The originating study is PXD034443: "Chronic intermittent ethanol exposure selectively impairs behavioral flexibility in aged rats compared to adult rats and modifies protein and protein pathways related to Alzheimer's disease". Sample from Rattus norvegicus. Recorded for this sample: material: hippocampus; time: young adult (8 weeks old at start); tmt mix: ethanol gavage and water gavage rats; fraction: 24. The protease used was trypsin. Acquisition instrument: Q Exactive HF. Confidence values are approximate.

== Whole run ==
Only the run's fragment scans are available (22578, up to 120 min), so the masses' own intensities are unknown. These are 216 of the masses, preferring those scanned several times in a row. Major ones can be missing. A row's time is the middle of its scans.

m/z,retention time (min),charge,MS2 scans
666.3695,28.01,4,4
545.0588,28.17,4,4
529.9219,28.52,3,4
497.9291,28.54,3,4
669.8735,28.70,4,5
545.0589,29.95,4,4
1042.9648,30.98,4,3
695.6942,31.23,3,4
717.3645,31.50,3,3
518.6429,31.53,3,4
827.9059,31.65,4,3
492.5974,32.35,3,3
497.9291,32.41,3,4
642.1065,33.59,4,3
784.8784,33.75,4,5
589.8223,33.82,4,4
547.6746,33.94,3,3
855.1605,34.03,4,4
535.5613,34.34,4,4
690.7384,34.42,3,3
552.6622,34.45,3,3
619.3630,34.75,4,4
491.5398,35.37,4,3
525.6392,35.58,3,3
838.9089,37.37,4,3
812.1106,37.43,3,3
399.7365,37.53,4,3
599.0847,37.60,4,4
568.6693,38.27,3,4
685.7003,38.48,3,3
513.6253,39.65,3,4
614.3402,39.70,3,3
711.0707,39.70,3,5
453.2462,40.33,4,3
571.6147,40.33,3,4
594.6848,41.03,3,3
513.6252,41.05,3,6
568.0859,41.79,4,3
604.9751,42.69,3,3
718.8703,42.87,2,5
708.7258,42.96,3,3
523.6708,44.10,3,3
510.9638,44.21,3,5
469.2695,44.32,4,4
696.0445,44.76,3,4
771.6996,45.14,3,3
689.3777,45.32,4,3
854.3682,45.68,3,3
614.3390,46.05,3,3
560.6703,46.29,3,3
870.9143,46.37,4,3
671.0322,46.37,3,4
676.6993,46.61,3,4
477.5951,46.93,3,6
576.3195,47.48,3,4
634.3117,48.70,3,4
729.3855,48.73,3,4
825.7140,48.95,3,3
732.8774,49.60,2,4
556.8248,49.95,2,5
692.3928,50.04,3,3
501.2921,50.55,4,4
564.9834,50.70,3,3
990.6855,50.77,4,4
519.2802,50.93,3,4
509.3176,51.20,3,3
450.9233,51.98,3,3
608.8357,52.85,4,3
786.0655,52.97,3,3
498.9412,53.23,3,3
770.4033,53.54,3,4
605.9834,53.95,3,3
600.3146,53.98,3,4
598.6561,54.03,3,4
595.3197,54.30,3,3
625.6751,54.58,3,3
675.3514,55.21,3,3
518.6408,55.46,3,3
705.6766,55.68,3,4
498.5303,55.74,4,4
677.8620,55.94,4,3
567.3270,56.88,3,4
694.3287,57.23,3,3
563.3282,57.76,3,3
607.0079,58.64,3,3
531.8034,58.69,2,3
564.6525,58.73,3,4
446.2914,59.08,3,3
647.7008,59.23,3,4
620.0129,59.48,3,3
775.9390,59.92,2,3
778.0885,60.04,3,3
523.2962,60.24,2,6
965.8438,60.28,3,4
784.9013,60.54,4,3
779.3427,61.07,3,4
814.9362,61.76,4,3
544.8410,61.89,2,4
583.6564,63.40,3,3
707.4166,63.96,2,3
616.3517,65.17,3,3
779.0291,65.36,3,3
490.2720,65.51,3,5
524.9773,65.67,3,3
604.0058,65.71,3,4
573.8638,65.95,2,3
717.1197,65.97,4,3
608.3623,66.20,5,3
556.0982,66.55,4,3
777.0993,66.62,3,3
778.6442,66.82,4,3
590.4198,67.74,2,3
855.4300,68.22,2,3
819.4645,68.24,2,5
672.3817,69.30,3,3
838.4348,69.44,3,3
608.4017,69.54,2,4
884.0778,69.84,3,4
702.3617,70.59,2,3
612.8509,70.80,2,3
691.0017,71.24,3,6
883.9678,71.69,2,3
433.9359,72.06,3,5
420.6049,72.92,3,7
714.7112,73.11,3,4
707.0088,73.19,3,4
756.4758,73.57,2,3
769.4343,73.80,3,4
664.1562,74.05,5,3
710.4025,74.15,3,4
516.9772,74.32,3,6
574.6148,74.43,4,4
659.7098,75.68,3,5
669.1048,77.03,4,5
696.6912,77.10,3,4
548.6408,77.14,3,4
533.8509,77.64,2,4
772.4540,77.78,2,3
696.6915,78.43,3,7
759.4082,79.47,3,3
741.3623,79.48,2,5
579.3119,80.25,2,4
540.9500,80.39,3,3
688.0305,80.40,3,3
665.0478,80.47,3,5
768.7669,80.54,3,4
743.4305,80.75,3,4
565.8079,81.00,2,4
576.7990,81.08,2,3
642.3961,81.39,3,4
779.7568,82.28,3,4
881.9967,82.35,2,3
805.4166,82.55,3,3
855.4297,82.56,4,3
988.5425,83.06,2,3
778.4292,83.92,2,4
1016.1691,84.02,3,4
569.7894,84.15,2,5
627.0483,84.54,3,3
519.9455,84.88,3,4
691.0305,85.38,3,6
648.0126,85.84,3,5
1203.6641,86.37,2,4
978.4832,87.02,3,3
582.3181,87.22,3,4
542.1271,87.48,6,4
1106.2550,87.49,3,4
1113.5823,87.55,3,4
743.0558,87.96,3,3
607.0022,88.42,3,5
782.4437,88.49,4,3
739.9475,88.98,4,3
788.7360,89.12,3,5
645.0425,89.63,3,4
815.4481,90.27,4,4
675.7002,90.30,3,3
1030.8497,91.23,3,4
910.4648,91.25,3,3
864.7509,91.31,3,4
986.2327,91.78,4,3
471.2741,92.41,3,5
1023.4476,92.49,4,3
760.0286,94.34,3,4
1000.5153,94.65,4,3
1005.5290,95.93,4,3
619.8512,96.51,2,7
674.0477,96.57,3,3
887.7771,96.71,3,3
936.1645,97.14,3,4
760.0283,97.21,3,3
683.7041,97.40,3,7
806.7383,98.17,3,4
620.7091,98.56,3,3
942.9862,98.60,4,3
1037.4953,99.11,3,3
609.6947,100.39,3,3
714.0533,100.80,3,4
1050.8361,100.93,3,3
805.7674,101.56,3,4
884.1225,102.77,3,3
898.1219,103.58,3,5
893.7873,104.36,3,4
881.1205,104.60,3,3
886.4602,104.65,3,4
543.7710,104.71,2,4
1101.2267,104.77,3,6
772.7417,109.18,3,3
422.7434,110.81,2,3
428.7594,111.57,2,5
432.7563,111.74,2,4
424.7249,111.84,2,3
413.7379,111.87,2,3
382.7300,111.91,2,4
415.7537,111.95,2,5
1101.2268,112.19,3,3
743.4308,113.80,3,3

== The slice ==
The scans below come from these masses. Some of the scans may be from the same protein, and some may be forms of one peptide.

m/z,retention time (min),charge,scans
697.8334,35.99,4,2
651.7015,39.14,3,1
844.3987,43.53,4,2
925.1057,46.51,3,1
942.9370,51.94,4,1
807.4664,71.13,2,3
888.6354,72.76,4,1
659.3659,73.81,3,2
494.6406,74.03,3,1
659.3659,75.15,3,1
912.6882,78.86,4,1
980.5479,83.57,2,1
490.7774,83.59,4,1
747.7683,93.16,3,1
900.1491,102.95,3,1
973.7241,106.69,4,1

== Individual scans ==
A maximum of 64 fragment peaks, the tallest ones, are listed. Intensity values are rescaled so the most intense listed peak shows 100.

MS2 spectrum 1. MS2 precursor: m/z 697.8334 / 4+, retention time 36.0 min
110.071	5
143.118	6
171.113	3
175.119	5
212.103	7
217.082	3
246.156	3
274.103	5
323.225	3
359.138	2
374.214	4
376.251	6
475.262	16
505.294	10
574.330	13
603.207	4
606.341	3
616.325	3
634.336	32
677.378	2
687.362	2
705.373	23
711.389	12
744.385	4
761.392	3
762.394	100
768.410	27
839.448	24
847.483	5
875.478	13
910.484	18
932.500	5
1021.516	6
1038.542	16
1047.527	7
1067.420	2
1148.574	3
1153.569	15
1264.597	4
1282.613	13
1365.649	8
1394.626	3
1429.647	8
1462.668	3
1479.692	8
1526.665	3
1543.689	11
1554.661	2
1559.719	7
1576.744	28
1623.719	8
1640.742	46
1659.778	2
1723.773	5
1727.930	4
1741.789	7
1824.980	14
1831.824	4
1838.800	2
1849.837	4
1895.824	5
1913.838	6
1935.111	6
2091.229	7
Potential peptides:
1. (+304.21)-AEEAGIGDTPNM(+15.99)EDQAAGHVTQAR (prob. 0.99)
Fragment assignments: immonium H = 110.071, internal-GI-28 = 143.118, internal-GI = 171.113, y1 = 175.119, internal-PN = 212.103, internal-DT = 217.082, y2 = 246.156, internal-GDT = 274.103, internal-PNM(+15.99) = 359.138, y3 = 374.214, b1 = 376.251, y4 = 475.262, b2 = 505.294, y5 = 574.330, internal-PNM(+15.99)ED = 603.207, a3 = 606.341, b3-18 = 616.325, b3 = 634.336, a4 = 677.378, b4-18 = 687.362, b4 = 705.373, y6 = 711.389, b5-18 = 744.385, b5 = 762.394, y7 = 768.410, y8 = 839.448, a6 = 847.483, b6 = 875.478, y9 = 910.484, b7 = 932.500, y10-17 = 1021.516, y10 = 1038.542, b8 = 1047.527, b9 = 1148.574, y11 = 1153.569, y12-18 = 1264.597, y12 = 1282.613, y13-64 = 1365.649, y13 = 1429.647, y14-64 = 1479.692, y14-17 = 1526.665, y14 = 1543.689, y15-64 = 1576.744, y15-17 = 1623.719, y15 = 1640.742, y16-18 = 1723.773, y16 = 1741.789, y17-18 = 1838.800, y18-64 = 1849.837, y18-18 = 1895.824, y18 = 1913.838

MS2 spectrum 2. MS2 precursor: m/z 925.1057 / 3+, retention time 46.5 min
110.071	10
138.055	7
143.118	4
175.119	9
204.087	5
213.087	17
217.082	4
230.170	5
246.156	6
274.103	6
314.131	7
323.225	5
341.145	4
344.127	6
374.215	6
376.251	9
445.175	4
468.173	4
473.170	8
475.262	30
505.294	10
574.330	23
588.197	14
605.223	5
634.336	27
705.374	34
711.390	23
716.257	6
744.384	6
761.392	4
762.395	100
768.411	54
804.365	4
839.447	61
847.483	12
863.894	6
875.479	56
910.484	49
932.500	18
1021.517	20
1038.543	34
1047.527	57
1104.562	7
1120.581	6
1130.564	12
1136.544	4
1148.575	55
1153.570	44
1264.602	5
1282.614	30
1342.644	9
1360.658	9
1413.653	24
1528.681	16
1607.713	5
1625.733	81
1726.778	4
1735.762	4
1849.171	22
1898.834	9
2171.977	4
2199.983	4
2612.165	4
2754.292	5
Against scan 1, the neutral mass is about 15.01 Da lighter. Shared peaks include that scan's y5, y6, y7, y8, y9, y10, y11 and y12. Moved by the same mass: that scan's y14 to 1528.681, y15 to 1625.733, y16 to 1726.778, y18 to 1898.834.
Potential peptides:
1. (+304.21)-AEEAGIGDTPN(+0.98)MEDQAAGHVTQAR (prob. 0.99)
Fragment assignments: immonium H = 110.071, y1 = 175.119, internal-PN(+0.98) = 213.087, internal-DT = 217.082, y2 = 246.156, internal-GDT = 274.103, internal-PN(+0.98)M = 344.127, y3 = 374.215, b1 = 376.251, internal-TPN(+0.98)M = 445.175, internal-PN(+0.98)ME = 473.170, y4 = 475.262, b2 = 505.294, y5 = 574.330, internal-PN(+0.98)MED = 588.197, b3 = 634.336, b4 = 705.374, y6 = 711.390, internal-PN(+0.98)MEDQ = 716.257, b5-18 = 744.384, b5 = 762.395, y7 = 768.411, y15-18^2 = 804.365, y8 = 839.447, a6 = 847.483, y16^2 = 863.894, b6 = 875.479, y9 = 910.484, b7 = 932.500, y10-17 = 1021.517, y10 = 1038.543, b8 = 1047.527, a9 = 1120.581, b9-18 = 1130.564, y11-17 = 1136.544, b9 = 1148.575, y11 = 1153.570, y12 = 1282.614, b11-18 = 1342.644, b11 = 1360.658, y13 = 1413.653, y14 = 1528.681, y15-18 = 1607.713, y15 = 1625.733, y16 = 1726.778, b14 = 1735.762, y18 = 1898.834, a19 = 2171.977, b19 = 2199.983

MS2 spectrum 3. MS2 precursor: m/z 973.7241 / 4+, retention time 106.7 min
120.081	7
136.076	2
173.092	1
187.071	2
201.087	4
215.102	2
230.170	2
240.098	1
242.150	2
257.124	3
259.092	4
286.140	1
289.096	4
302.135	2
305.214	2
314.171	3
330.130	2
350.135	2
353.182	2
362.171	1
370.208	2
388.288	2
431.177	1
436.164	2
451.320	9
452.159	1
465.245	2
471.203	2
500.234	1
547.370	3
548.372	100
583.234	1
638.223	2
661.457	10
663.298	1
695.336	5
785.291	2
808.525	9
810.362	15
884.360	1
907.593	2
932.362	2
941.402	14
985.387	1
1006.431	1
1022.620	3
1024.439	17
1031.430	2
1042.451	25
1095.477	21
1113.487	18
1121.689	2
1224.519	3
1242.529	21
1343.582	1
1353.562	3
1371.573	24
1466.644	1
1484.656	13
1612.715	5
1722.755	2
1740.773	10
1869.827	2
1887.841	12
Potential peptides:
1. (+304.21)-C(+57.02)TEDMTAEELQQFFC(+57.02)QYGEVVDVFIPK(+304.21) (prob. 0.99)
Fragment assignments: immonium F = 120.081, immonium Y = 136.076, internal-TA = 173.092, internal-GE = 187.071, internal-AE = 201.087, internal-VD = 215.102, internal-LQ = 242.150, internal-QQ = 257.124, internal-EE = 259.092, internal-GEV = 286.140, internal-C(+57.02)Q = 289.096, internal-TAE = 302.135, whole tag = 305.214, internal-VVD = 314.171, internal-AEE = 330.130, internal-YGE = 350.135, internal-DVF = 362.171, internal-LQQ = 370.208, internal-TAEE = 431.177, internal-FC(+57.02)Q = 436.164, y1 = 451.320, internal-C(+57.02)QY = 452.159, b1 = 465.245, internal-EELQ = 500.234, y2 = 548.372, internal-QFFC(+57.02) = 583.234, y3 = 661.457, b3 = 695.336, y4 = 808.525, b4 = 810.362, y5 = 907.593, b5 = 941.402, y6 = 1022.620, b6-18 = 1024.439, b6 = 1042.451, b7-18 = 1095.477, b7 = 1113.487, y7 = 1121.689, b8-18 = 1224.519, b8 = 1242.529, a9 = 1343.582, b9-18 = 1353.562, b9 = 1371.573, b10-18 = 1466.644, b10 = 1484.656, b11 = 1612.715, b12-18 = 1722.755, b12 = 1740.773, b13-18 = 1869.827, b13 = 1887.841

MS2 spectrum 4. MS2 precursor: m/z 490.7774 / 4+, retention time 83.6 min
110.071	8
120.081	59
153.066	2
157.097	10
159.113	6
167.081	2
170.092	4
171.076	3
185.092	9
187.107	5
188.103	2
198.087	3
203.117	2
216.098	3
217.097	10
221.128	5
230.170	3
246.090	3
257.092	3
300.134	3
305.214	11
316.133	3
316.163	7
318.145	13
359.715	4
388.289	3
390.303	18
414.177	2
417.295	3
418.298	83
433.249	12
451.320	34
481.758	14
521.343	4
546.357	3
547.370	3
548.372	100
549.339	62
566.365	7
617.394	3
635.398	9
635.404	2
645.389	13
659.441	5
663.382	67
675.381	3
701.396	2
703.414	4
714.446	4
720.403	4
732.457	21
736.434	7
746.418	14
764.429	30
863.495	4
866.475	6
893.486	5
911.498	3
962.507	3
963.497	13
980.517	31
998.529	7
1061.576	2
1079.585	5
Potential peptides:
1. (+304.21)-IMNTFSVMPSPK(+304.21) (prob. 0.99)
Fragment assignments: immonium F = 120.081, internal-PS-28 = 157.097, internal-SV-28 = 159.113, internal-PS-18 = 167.081, internal-PS = 185.092, internal-SV = 187.107, internal-NT-28 = 188.103, internal-NT-18 = 198.087, internal-NT = 216.098, internal-MN = 246.090, whole tag = 305.214, internal-MPS = 316.133, a1 = 390.303, b1 = 418.298, y1 = 451.320, a2 = 521.343, y2 = 548.372, b2 = 549.339, y3-18 = 617.394, y3 = 635.404, b3 = 663.382, y4-18 = 714.446, y4 = 732.457, a4 = 736.434, b4-18 = 746.418, b4 = 764.429, y5 = 863.495, b5-18 = 893.486, b5 = 911.498, b6-18 = 980.517, b6 = 998.529, b7-18 = 1079.585

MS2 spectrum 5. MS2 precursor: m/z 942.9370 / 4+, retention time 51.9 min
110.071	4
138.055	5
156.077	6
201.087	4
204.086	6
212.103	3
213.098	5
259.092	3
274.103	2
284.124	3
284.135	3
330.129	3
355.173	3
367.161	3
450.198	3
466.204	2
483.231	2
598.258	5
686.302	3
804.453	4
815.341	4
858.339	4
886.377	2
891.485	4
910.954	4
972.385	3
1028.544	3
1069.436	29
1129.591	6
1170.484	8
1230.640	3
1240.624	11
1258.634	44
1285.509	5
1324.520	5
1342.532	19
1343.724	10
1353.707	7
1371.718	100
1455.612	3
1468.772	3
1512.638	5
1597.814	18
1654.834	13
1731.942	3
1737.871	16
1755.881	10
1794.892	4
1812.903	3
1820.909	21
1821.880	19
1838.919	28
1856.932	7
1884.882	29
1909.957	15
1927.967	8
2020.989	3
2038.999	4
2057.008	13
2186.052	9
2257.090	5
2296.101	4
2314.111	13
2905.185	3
Potential peptides:
1. (+304.21)-QATAQSHTEIPEGTTAEEAGIGDTPNMEDQAAGH (prob. 0.98)
Fragment assignments: immonium H = 110.071, y1 = 156.077, internal-AE = 201.087, internal-PN = 212.103, y2 = 213.098, internal-EE = 259.092, internal-GDT = 274.103, internal-PEG = 284.124, y3 = 284.135, internal-AEE = 330.129, y4 = 355.173, y5-17 = 466.204, y5 = 483.231, y6 = 598.258, b5 = 804.453, y8 = 858.339, b6 = 891.485, y9 = 972.385, b7 = 1028.544, y10 = 1069.436, b8 = 1129.591, y11 = 1170.484, a9 = 1230.640, b9-18 = 1240.624, b9 = 1258.634, y12 = 1285.509, y13-18 = 1324.520, y13 = 1342.532, a10 = 1343.724, b10-18 = 1353.707, b10 = 1371.718, y14 = 1455.612, b11 = 1468.772, y15 = 1512.638, b12 = 1597.814, b13 = 1654.834, b14-18 = 1737.871, b14 = 1755.881, b15-18 = 1838.919, b15 = 1856.932, b16-18 = 1909.957, b16 = 1927.967, b17-18 = 2038.999, b17 = 2057.008, b18 = 2186.052, b19 = 2257.090, b20-18 = 2296.101, b20 = 2314.111

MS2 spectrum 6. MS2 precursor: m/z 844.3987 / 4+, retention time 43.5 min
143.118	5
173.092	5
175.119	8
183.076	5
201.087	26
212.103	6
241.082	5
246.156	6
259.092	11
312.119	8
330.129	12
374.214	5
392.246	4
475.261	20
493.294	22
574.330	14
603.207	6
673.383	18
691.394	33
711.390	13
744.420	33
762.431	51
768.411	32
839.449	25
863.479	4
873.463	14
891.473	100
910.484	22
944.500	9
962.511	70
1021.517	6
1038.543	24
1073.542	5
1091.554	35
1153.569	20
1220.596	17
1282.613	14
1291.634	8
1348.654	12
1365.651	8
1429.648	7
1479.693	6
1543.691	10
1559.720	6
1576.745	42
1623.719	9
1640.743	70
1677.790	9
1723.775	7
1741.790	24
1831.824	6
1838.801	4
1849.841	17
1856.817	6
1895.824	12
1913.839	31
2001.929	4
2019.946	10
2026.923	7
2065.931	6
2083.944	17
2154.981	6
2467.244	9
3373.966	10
Relative to scan 1, the neutral mass is about 586.26 Da heavier. The peaks in common include that scan's y10, y11, y12, y13, y14, y15, y16 and y18. Moved by the same mass: scan 1's b1 to 962.511 (b7 here), b2 to 1091.554 (b8 here), b3 to 1220.596 (b9 here), b4 to 1291.634 (b10 here), b5 to 1348.654 (b11 here).
Potential peptides:
1. (+304.21)-STPTAEAEEAGIGDTPNM(+15.99)EDQAAGHVTQAR (prob. 0.99)
Fragment assignments: internal-TA = 173.092, y1 = 175.119, internal-AE-18 = 183.076, internal-AE = 201.087, internal-PN = 212.103, internal-EE-18 = 241.082, y2 = 246.156, internal-EE = 259.092, internal-EAE-18 = 312.119, internal-EAE = 330.129, y3 = 374.214, b1 = 392.246, y4 = 475.261, b2 = 493.294, y5 = 574.330, internal-PNM(+15.99)ED = 603.207, b4-18 = 673.383, b4 = 691.394, y6 = 711.390, b5-18 = 744.420, b5 = 762.431, y7 = 768.411, y8 = 839.449, a6 = 863.479, b6-18 = 873.463, b6 = 891.473, y9 = 910.484, b7-18 = 944.500, b7 = 962.511, y10-17 = 1021.517, y10 = 1038.543, b8-18 = 1073.542, b8 = 1091.554, y11 = 1153.569, b9 = 1220.596, y12 = 1282.613, b10 = 1291.634, b11 = 1348.654, y13-64 = 1365.651, y13 = 1429.648, y14-64 = 1479.693, y14 = 1543.691, y15-64 = 1576.745, y15-17 = 1623.719, y15 = 1640.743, y16-64 = 1677.790, y16-18 = 1723.775, y16 = 1741.790, y17-18 = 1838.801, y18-64 = 1849.841, y17 = 1856.817, y18-18 = 1895.824, y18 = 1913.839, y20-64 = 2019.946, y19 = 2026.923, y20-18 = 2065.931, y20 = 2083.944, y21 = 2154.981

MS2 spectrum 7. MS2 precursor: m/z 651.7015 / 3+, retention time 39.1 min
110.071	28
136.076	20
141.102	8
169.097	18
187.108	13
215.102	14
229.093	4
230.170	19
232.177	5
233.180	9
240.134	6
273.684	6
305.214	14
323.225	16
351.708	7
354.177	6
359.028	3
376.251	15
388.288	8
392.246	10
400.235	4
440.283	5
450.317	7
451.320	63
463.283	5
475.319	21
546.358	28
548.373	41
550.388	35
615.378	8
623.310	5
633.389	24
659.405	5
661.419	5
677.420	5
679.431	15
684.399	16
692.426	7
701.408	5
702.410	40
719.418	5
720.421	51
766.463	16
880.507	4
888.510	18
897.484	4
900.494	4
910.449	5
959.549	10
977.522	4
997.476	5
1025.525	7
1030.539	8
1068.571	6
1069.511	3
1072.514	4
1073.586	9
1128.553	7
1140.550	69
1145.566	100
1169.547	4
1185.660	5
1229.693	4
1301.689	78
Potential peptides:
1. (+304.21)-AVASSPAANNSEVK(+304.21) (prob. 0.99)
Fragment assignments: internal-PAA = 240.134, whole tag = 305.214, internal-PAAN = 354.177, b1 = 376.251, y1 = 451.320, b2 = 475.319, b3 = 546.358, y2 = 550.388, b4-18 = 615.378, b4 = 633.389, y3-18 = 661.419, y3 = 679.431, a5 = 692.426, b5-18 = 702.410, b5 = 720.421, y4 = 766.463, y5 = 880.507, b7 = 888.510, b8 = 959.549, y6-17 = 977.522, b9 = 1073.586

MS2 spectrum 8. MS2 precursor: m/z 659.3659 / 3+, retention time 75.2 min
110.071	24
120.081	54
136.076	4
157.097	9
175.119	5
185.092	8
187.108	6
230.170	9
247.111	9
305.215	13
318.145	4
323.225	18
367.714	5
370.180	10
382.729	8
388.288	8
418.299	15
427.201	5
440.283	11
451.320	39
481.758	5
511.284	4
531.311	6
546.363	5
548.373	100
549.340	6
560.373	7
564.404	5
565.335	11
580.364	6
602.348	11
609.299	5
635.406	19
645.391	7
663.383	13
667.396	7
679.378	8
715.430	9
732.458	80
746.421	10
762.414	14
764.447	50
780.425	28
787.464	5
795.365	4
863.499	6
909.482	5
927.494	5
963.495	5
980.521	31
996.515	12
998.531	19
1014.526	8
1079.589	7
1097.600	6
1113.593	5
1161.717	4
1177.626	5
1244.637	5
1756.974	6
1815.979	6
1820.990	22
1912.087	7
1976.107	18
Against scan 4, this peptide measures about 16.00 Da heavier. Shared peaks include that scan's b1, y1, y2, y3, y4 and y5. Shifted by that mass: that scan's b2 to 565.335, b3 to 679.378, b4 to 780.425, b5 to 927.494, b6 to 1014.526.
Potential peptides:
1. (+304.21)-IM(+15.99)NTFSVMPSPK(+304.21) (prob. 0.99)
Fragment assignments: immonium F = 120.081, internal-PS-28 = 157.097, internal-PS = 185.092, internal-SV = 187.108, whole tag = 305.215, b1 = 418.299, y1 = 451.320, y2 = 548.373, b2 = 565.335, y3 = 635.406, b3 = 679.378, y4-17 = 715.430, y4 = 732.458, b4-18 = 762.414, b4 = 780.425, y5 = 863.499, b5-18 = 909.482, b5 = 927.494, b6-18 = 996.515, b6 = 1014.526, b7 = 1113.593, b8 = 1244.637

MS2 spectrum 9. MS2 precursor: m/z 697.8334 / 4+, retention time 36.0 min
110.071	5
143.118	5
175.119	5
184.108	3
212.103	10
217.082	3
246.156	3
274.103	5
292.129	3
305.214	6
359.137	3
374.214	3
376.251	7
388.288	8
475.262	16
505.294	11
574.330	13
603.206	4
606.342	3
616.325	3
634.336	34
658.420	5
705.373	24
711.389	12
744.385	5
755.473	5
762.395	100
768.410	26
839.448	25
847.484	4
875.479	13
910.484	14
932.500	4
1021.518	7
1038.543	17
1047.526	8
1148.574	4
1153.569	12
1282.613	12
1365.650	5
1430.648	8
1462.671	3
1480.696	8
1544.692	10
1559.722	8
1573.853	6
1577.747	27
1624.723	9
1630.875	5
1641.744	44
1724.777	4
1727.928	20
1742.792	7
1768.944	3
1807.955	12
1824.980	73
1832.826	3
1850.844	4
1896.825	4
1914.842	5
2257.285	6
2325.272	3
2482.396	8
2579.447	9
The same precursor as scan 1 and at about the same time. Shared peaks include that scan's y5, y6, y7, y8, y9, y10, y11 and y12.
Potential peptides:
1. (+304.21)-AEEAGIGDTPNM(+15.99)EDQAAGHVTQAR (prob. 0.99)
Fragment assignments: immonium H = 110.071, y1 = 175.119, internal-PN-28 = 184.108, internal-PN = 212.103, internal-DT = 217.082, y2 = 246.156, internal-GDT = 274.103, whole tag = 305.214, internal-PNM(+15.99) = 359.137, y3 = 374.214, b1 = 376.251, y4 = 475.262, b2 = 505.294, y5 = 574.330, internal-PNM(+15.99)ED = 603.206, a3 = 606.342, b3-18 = 616.325, b3 = 634.336, b4 = 705.373, y6 = 711.389, b5-18 = 744.385, b5 = 762.395, y7 = 768.410, y8 = 839.448, a6 = 847.484, b6 = 875.479, y9 = 910.484, b7 = 932.500, y10-17 = 1021.518, y10 = 1038.543, b8 = 1047.526, b9 = 1148.574, y11 = 1153.569, y12 = 1282.613, y13-64 = 1365.650, y16-17 = 1724.777, y18-17 = 1896.825

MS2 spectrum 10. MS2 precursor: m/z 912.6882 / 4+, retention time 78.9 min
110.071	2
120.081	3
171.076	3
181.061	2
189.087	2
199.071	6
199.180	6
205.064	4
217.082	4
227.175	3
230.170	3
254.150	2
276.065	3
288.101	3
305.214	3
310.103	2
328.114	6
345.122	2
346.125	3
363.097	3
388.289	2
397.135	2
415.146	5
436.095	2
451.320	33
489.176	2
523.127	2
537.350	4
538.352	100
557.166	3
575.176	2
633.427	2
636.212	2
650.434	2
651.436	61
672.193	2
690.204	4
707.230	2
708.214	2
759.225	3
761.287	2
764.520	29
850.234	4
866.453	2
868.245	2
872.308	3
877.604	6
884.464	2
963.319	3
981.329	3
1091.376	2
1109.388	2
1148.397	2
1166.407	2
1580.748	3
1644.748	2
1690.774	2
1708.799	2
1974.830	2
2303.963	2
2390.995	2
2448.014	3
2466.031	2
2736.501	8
Potential peptides:
1. ESESC(+57.02)DC(+57.02)LQGFQLTHSLGGGTGSGM(+15.99)GTLLISK(+304.21) (prob. 0.90)
Fragment assignments: immonium H = 110.071, immonium F = 120.081, a2 = 189.087, b2-18 = 199.071, internal-LL-28 = 199.180, internal-GM(+15.99) = 205.064, b2 = 217.082, internal-LL = 227.175, internal-C(+57.02)D = 276.065, whole tag = 305.214, b3-18 = 328.114, b3 = 346.125, internal-SC(+57.02)D = 363.097, b4-18 = 415.146, internal-C(+57.02)DC(+57.02) = 436.095, y1 = 451.320, internal-SC(+57.02)DC(+57.02) = 523.127, y2 = 538.352, b5-18 = 575.176, y3-18 = 633.427, y3 = 651.436, b6-18 = 690.204, b6 = 708.214, y4 = 764.520, b7-18 = 850.234, b7 = 868.245, y5 = 877.604, b8-18 = 963.319, b8 = 981.329, b9-18 = 1091.376, b9 = 1109.388, b10-18 = 1148.397, b10 = 1166.407, b17-18 = 1974.830, b22-18 = 2303.963, b23-18 = 2390.995, b24-18 = 2448.014, b24 = 2466.031

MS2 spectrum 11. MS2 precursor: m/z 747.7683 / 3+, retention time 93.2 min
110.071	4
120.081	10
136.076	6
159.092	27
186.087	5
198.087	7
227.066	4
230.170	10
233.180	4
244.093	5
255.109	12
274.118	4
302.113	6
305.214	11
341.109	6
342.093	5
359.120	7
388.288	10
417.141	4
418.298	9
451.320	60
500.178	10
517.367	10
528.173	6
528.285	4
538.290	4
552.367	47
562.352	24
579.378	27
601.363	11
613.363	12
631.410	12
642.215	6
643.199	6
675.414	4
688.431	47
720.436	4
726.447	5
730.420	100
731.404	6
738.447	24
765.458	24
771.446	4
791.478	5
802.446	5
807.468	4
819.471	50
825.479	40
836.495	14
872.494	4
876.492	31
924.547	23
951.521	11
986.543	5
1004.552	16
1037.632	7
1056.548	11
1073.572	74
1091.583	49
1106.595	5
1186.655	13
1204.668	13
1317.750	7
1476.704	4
Potential peptides:
1. (+304.21)-LVNGMGQSLIVSWTK(+304.21) (prob. 0.99)
Fragment assignments: immonium W = 159.092, internal-GQ = 186.087, internal-SW = 274.118, whole tag = 305.214, b1 = 418.298, y1 = 451.320, b2 = 517.367, y2 = 552.367, b3 = 631.410, b4 = 688.431, y3-18 = 720.436, y3 = 738.447, a5 = 791.478, b5-17 = 802.446, y4-18 = 807.468, b5 = 819.471, y4 = 825.479, b6 = 876.492, y5 = 924.547, b7-18 = 986.543, b7 = 1004.552, y6 = 1037.632, b8-18 = 1073.572, b8 = 1091.583, b9-18 = 1186.655, b9 = 1204.668, b10 = 1317.750

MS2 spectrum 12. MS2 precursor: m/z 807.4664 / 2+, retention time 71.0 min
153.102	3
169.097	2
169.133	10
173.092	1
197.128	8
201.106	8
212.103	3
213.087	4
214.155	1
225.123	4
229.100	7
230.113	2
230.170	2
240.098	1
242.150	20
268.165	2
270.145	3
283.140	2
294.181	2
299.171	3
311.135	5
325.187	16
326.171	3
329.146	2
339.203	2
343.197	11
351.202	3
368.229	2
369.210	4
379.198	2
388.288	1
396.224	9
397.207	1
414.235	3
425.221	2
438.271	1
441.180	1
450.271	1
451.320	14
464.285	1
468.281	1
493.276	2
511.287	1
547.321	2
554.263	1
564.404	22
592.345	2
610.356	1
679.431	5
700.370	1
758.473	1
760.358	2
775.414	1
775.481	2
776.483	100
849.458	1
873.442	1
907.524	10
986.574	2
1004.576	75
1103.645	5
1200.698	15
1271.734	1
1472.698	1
Potential peptides:
1. LQTAPVPMPDLK(+304.21) (prob. 0.99)
Fragment assignments: internal-AP = 169.097, internal-PV-28 = 169.133, internal-TA = 173.092, internal-PV = 197.128, internal-PM-28 = 201.106, internal-QT-18 = 212.103, internal-PD = 213.087, a2 = 214.155, b2-17 = 225.123, internal-PM = 229.100, internal-QT = 230.113, b2 = 242.150, internal-APV = 268.165, internal-TAP = 270.145, internal-PVP = 294.181, b3-18 = 325.187, b3-17 = 326.171, b3 = 343.197, internal-TAPV = 369.210, b4-18 = 396.224, b4-17 = 397.207, b4 = 414.235, internal-PVPM = 425.221, internal-PMPD = 441.180, y1 = 451.320, b5-18 = 493.276, b5 = 511.287, internal-PMPDL = 554.263, y2 = 564.404, b6-18 = 592.345, b6 = 610.356, y3 = 679.431, y4-18 = 758.473, y4 = 776.483, y5 = 907.524, y6-18 = 986.574, y6 = 1004.576, y7 = 1103.645, y8 = 1200.698, y9 = 1271.734

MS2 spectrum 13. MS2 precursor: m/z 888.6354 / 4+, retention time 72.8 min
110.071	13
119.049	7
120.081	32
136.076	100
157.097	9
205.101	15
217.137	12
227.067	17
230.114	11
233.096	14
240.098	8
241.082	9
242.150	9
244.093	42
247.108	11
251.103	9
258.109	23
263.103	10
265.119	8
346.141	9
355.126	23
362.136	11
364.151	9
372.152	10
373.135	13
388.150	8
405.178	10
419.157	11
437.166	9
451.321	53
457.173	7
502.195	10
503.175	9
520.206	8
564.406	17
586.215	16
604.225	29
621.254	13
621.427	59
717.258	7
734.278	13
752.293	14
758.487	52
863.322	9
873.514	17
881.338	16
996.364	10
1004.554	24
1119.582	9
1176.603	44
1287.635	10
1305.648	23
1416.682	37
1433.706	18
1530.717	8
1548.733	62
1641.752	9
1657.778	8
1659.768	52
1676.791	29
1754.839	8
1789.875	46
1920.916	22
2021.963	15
Potential peptides:
1. QEFDTMEDQAGDYTMLQDQEGDMDHGLK(+304.21) (prob. 0.99)
Fragment assignments: immonium H = 110.071, immonium F = 120.081, immonium Y = 136.076, internal-TM-28 = 205.101, a2 = 230.114, internal-TM = 233.096, b2-18 = 240.098, b2-17 = 241.082, internal-LQ = 242.150, internal-DQ = 244.093, internal-YT-18 = 247.108, b2 = 258.109, internal-FD = 263.103, internal-YT = 265.119, internal-FDT-18 = 346.141, internal-EDQ-18 = 355.126, internal-TME = 362.136, internal-FDT = 364.151, internal-QDQ = 372.152, internal-EDQ = 373.135, b3-17 = 388.150, b3 = 405.178, internal-GDYT = 437.166, y1 = 451.321, b4-18 = 502.195, b4-17 = 503.175, b4 = 520.206, y2 = 564.406, b5-17 = 604.225, b5 = 621.254, y3 = 621.427, b6-18 = 734.278, b6 = 752.293, y4 = 758.487, b7-18 = 863.322, y5 = 873.514, b7 = 881.338, b8 = 996.364, y6 = 1004.554, y7 = 1119.582, y8 = 1176.603, y9-18 = 1287.635, y9 = 1305.648, y10-17 = 1416.682, y10 = 1433.706, y11-18 = 1530.717, y11 = 1548.733, y12-17 = 1659.768, y12 = 1676.791, y13 = 1789.875, y14 = 1920.916, y15 = 2021.963

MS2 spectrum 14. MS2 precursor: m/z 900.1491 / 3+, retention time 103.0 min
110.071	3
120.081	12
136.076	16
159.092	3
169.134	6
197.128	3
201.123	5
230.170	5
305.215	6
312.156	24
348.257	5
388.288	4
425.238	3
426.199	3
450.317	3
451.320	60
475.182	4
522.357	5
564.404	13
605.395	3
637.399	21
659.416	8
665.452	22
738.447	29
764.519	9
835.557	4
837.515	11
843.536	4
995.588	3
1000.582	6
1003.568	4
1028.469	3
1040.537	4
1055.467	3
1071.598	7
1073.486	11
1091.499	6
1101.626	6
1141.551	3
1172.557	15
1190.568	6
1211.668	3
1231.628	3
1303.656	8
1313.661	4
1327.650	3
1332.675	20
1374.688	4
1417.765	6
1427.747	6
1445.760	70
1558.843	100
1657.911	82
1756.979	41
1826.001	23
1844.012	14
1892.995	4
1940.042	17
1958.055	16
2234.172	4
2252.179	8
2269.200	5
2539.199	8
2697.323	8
Potential peptides:
1. QTFDLADAQTVLALSEC(+57.02)AVTLK(+304.21) (prob. 0.99)
Fragment assignments: immonium F = 120.081, whole tag = 305.215, y1 = 451.320, b4-17 = 475.182, y2 = 564.404, y3 = 665.452, y4 = 764.519, y5 = 835.557, y6 = 995.588, b10-18 = 1073.486, b10 = 1091.499, b11-18 = 1172.557, b11 = 1190.568, y8 = 1211.668, b12 = 1303.656, b13 = 1374.688

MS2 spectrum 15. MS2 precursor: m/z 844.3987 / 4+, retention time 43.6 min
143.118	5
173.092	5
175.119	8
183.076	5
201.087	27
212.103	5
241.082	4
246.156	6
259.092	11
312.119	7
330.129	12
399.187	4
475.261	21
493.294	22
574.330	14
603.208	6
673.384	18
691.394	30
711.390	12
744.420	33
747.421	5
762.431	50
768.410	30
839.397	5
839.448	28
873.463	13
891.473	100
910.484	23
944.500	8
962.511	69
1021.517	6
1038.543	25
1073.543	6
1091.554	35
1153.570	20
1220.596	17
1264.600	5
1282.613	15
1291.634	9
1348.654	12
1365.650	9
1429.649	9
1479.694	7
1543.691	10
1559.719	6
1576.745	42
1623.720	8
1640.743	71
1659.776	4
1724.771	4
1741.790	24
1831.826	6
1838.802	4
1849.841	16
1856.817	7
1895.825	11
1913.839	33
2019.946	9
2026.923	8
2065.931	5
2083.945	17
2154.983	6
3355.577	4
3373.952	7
The same precursor as scan 6 and at about the same time. Shared peaks include scan 6's y14, y15, y16, y17, y18, y19, y20 and y21.
Potential peptides:
1. (+304.21)-STPTAEAEEAGIGDTPNM(+15.99)EDQAAGHVTQAR (prob. 0.99)
Fragment assignments: internal-TA = 173.092, y1 = 175.119, internal-AE-18 = 183.076, internal-AE = 201.087, internal-PN = 212.103, internal-EE-18 = 241.082, y2 = 246.156, internal-EE = 259.092, internal-EAE-18 = 312.119, internal-EAE = 330.129, internal-PTAE = 399.187, y4 = 475.261, b2 = 493.294, y5 = 574.330, internal-PNM(+15.99)ED = 603.208, b4-18 = 673.384, b4 = 691.394, y6 = 711.390, b5-18 = 744.420, b5 = 762.431, y7 = 768.410, y8 = 839.448, b6-18 = 873.463, b6 = 891.473, y9 = 910.484, b7-18 = 944.500, b7 = 962.511, y10-17 = 1021.517, y10 = 1038.543, b8-18 = 1073.543, b8 = 1091.554, y11 = 1153.570, b9 = 1220.596, y12-18 = 1264.600, y12 = 1282.613, b10 = 1291.634, b11 = 1348.654, y13-64 = 1365.650, y13 = 1429.649, y14-64 = 1479.694, y14 = 1543.691, y15-64 = 1576.745, y15-17 = 1623.720, y15 = 1640.743, y16-17 = 1724.771, y16 = 1741.790, y17-18 = 1838.802, y18-64 = 1849.841, y17 = 1856.817, y18-18 = 1895.825, y18 = 1913.839, y20-64 = 2019.946, y19 = 2026.923, y20-18 = 2065.931, y20 = 2083.945, y21 = 2154.983

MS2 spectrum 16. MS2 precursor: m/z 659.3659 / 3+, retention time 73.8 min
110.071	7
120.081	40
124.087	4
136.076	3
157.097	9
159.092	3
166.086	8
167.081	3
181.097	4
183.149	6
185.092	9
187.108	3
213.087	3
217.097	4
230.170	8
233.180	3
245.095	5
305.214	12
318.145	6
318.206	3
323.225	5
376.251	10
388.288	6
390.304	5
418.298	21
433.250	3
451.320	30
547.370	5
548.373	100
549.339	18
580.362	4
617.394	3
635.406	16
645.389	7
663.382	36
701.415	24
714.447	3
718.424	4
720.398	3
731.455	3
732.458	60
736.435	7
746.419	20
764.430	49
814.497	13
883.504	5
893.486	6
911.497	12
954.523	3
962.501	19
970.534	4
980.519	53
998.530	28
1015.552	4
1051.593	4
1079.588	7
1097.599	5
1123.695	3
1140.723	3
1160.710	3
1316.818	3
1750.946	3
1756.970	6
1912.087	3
The same precursor as scan 8. A modification may sit on another residue here, which would move the fragments between the two sites. Recurring here: that scan's b1, y1, y2, y3 and y4.
Potential peptides:
1. (+304.21)-IMNTFSVM(+15.99)PSPK(+304.21) (prob. 0.99)
Fragment assignments: immonium F = 120.081, internal-PS-28 = 157.097, internal-PS-18 = 167.081, internal-PS = 185.092, internal-SV = 187.108, internal-M(+15.99)P = 245.095, whole tag = 305.214, y3^2 = 318.206, a1 = 390.304, b1 = 418.298, y1 = 451.320, y2 = 548.373, b2 = 549.339, y3-18 = 617.394, y3 = 635.406, b3 = 663.382, y4-18 = 714.447, y4 = 732.458, a4 = 736.435, b4-18 = 746.419, b4 = 764.430, a5 = 883.504, b5-18 = 893.486, b5 = 911.497, a6 = 970.534, b6-18 = 980.519, b6 = 998.530, b7-18 = 1079.588, b7 = 1097.599

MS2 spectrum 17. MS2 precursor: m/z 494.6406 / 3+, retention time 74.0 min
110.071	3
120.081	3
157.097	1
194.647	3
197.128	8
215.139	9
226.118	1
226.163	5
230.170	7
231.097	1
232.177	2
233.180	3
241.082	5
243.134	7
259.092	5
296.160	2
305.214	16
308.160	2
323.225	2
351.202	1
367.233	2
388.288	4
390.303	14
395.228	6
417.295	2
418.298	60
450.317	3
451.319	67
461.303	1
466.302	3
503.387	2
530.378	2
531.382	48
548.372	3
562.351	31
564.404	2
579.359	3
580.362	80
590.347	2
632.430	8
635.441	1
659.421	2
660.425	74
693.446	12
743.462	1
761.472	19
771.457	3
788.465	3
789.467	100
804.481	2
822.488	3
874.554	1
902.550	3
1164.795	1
Potential peptides:
1. (+304.21)-ILEEIEK(+304.21) (prob. 0.55)
2. (+304.21)-LLEEIEK(+304.21) (prob. 0.20)
3. (+304.21)-ILEELEK(+304.21) (prob. 0.20)
The I/L forms fit the peaks equally well.
Fragment assignments under the best match: internal-LE-28 = 215.139, y1^2 = 226.163, internal-EE-28 = 231.097, internal-EE-18 = 241.082, internal-LE = 243.134, internal-EE = 259.092, whole tag = 305.214, a1 = 390.303, b1 = 418.298, y1 = 451.319, a2 = 503.387, b2 = 531.382, y2-18 = 562.351, y2 = 580.362, a3 = 632.430, b3 = 660.425, y3 = 693.446, a4 = 761.472, b4-18 = 771.457, b4 = 789.467, y4-18 = 804.481, y4 = 822.488, a5 = 874.554, b5 = 902.550

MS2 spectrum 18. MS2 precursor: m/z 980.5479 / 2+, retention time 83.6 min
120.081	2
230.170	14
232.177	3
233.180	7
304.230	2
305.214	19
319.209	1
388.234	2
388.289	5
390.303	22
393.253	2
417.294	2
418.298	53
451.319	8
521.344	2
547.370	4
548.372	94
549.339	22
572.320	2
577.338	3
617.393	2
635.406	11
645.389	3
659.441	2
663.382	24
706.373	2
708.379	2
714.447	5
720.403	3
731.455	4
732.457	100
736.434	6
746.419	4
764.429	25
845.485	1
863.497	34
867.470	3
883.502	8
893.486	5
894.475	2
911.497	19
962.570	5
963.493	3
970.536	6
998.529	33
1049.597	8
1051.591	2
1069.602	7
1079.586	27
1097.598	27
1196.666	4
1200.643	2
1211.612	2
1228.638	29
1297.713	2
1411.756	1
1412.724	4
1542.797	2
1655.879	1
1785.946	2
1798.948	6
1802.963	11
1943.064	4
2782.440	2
Same neutral mass as scan 4, in a different charge state and at about the same time. The peaks in common include scan 4's b4, b5, b6, y1, y2, y3, y4 and y5.
Potential peptides:
1. (+304.21)-IMNTFSVMPSPK(+304.21) (prob. 0.99)
Fragment assignments: immonium F = 120.081, whole tag = 305.214, a1 = 390.303, b1 = 418.298, y1 = 451.319, a2 = 521.344, y2 = 548.372, b2 = 549.339, y3-18 = 617.393, y3 = 635.406, b3 = 663.382, y4-18 = 714.447, y4 = 732.457, a4 = 736.434, b4-18 = 746.419, b4 = 764.429, y5-18 = 845.485, y5 = 863.497, a5 = 883.502, b5-18 = 893.486, b5-17 = 894.475, b5 = 911.497, y6 = 962.570, a6 = 970.536, b6 = 998.529, y7 = 1049.597, a7 = 1069.602, b7-18 = 1079.586, b7 = 1097.598, y8 = 1196.666, a8 = 1200.643, b8-17 = 1211.612, b8 = 1228.638, y9 = 1297.713, y10 = 1411.756, b10 = 1412.724, y11 = 1542.797

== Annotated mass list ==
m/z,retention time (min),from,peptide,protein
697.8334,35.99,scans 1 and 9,(+304.21)-AEEAGIGDTPNM(+15.99)EDQAAGHVTQAR,a variant or close relative of Mapt
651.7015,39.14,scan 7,(+304.21)-AVASSPAANNSEVK(+304.21),Camsap3
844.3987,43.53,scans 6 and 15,(+304.21)-STPTAEAEEAGIGDTPNM(+15.99)EDQAAGHVTQAR,a variant or close relative of Mapt
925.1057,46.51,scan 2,(+304.21)-AEEAGIGDTPN(+0.98)MEDQAAGHVTQAR,a variant or close relative of Mapt
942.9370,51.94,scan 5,(+304.21)-QATAQSHTEIPEGTTAEEAGIGDTPNMEDQAAGH,Mapt
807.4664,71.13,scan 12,LQTAPVPMPDLK(+304.21),Mapt
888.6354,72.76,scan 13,QEFDTMEDQAGDYTMLQDQEGDMDHGLK(+304.21),Mapt
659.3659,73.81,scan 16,(+304.21)-IMNTFSVM(+15.99)PSPK(+304.21),Tubb2a (or a close relative)
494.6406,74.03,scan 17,(+304.21)-ILEEIEK(+304.21) (I or L uncertain),Camsap3 (or a close relative)
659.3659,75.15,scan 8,(+304.21)-IM(+15.99)NTFSVMPSPK(+304.21),Tubb2a (or a close relative)
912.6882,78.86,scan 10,ESESC(+57.02)DC(+57.02)LQGFQLTHSLGGGTGSGM(+15.99)GTLLISK(+304.21),Tubb2a (or a close relative)
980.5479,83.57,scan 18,(+304.21)-IMNTFSVMPSPK(+304.21),Tubb2a (or a close relative)
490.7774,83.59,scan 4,(+304.21)-IMNTFSVMPSPK(+304.21),Tubb2a (or a close relative)
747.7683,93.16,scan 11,(+304.21)-LVNGMGQSLIVSWTK(+304.21),Xpot
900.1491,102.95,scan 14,QTFDLADAQTVLALSEC(+57.02)AVTLK(+304.21),Xpot
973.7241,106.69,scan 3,(+304.21)-C(+57.02)TEDMTAEELQQFFC(+57.02)QYGEVVDVFIPK(+304.21),Tardbp

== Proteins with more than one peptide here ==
- Scans 1, 2, 5, 6, 9, 12, 13 and 15: 5 peptides of Microtubule-associated protein tau (Mapt, P19332) or of its close relatives.
- Scans 4, 8, 10, 16 and 18: 2 peptides of Tubulin beta-2A chain (Tubb2a, P85108). These scans cover residues 123-154 and 163-174 of its 445 residues. Each could also come from a close relative.
- Scans 7 and 17: 2 peptides of Calmodulin regulated spectrin-associated protein family, member 3 (Camsap3, A0A8I6AHT4). These scans cover residues 580-593 and 1178-1184 of its 1281 residues. 1 of the peptides could also come from a close relative.
- Scans 11 and 14: 2 peptides of Exportin-T (Xpot, A0A8I5ZT11). These scans cover residues 294-308 and 884-905 of its 962 residues.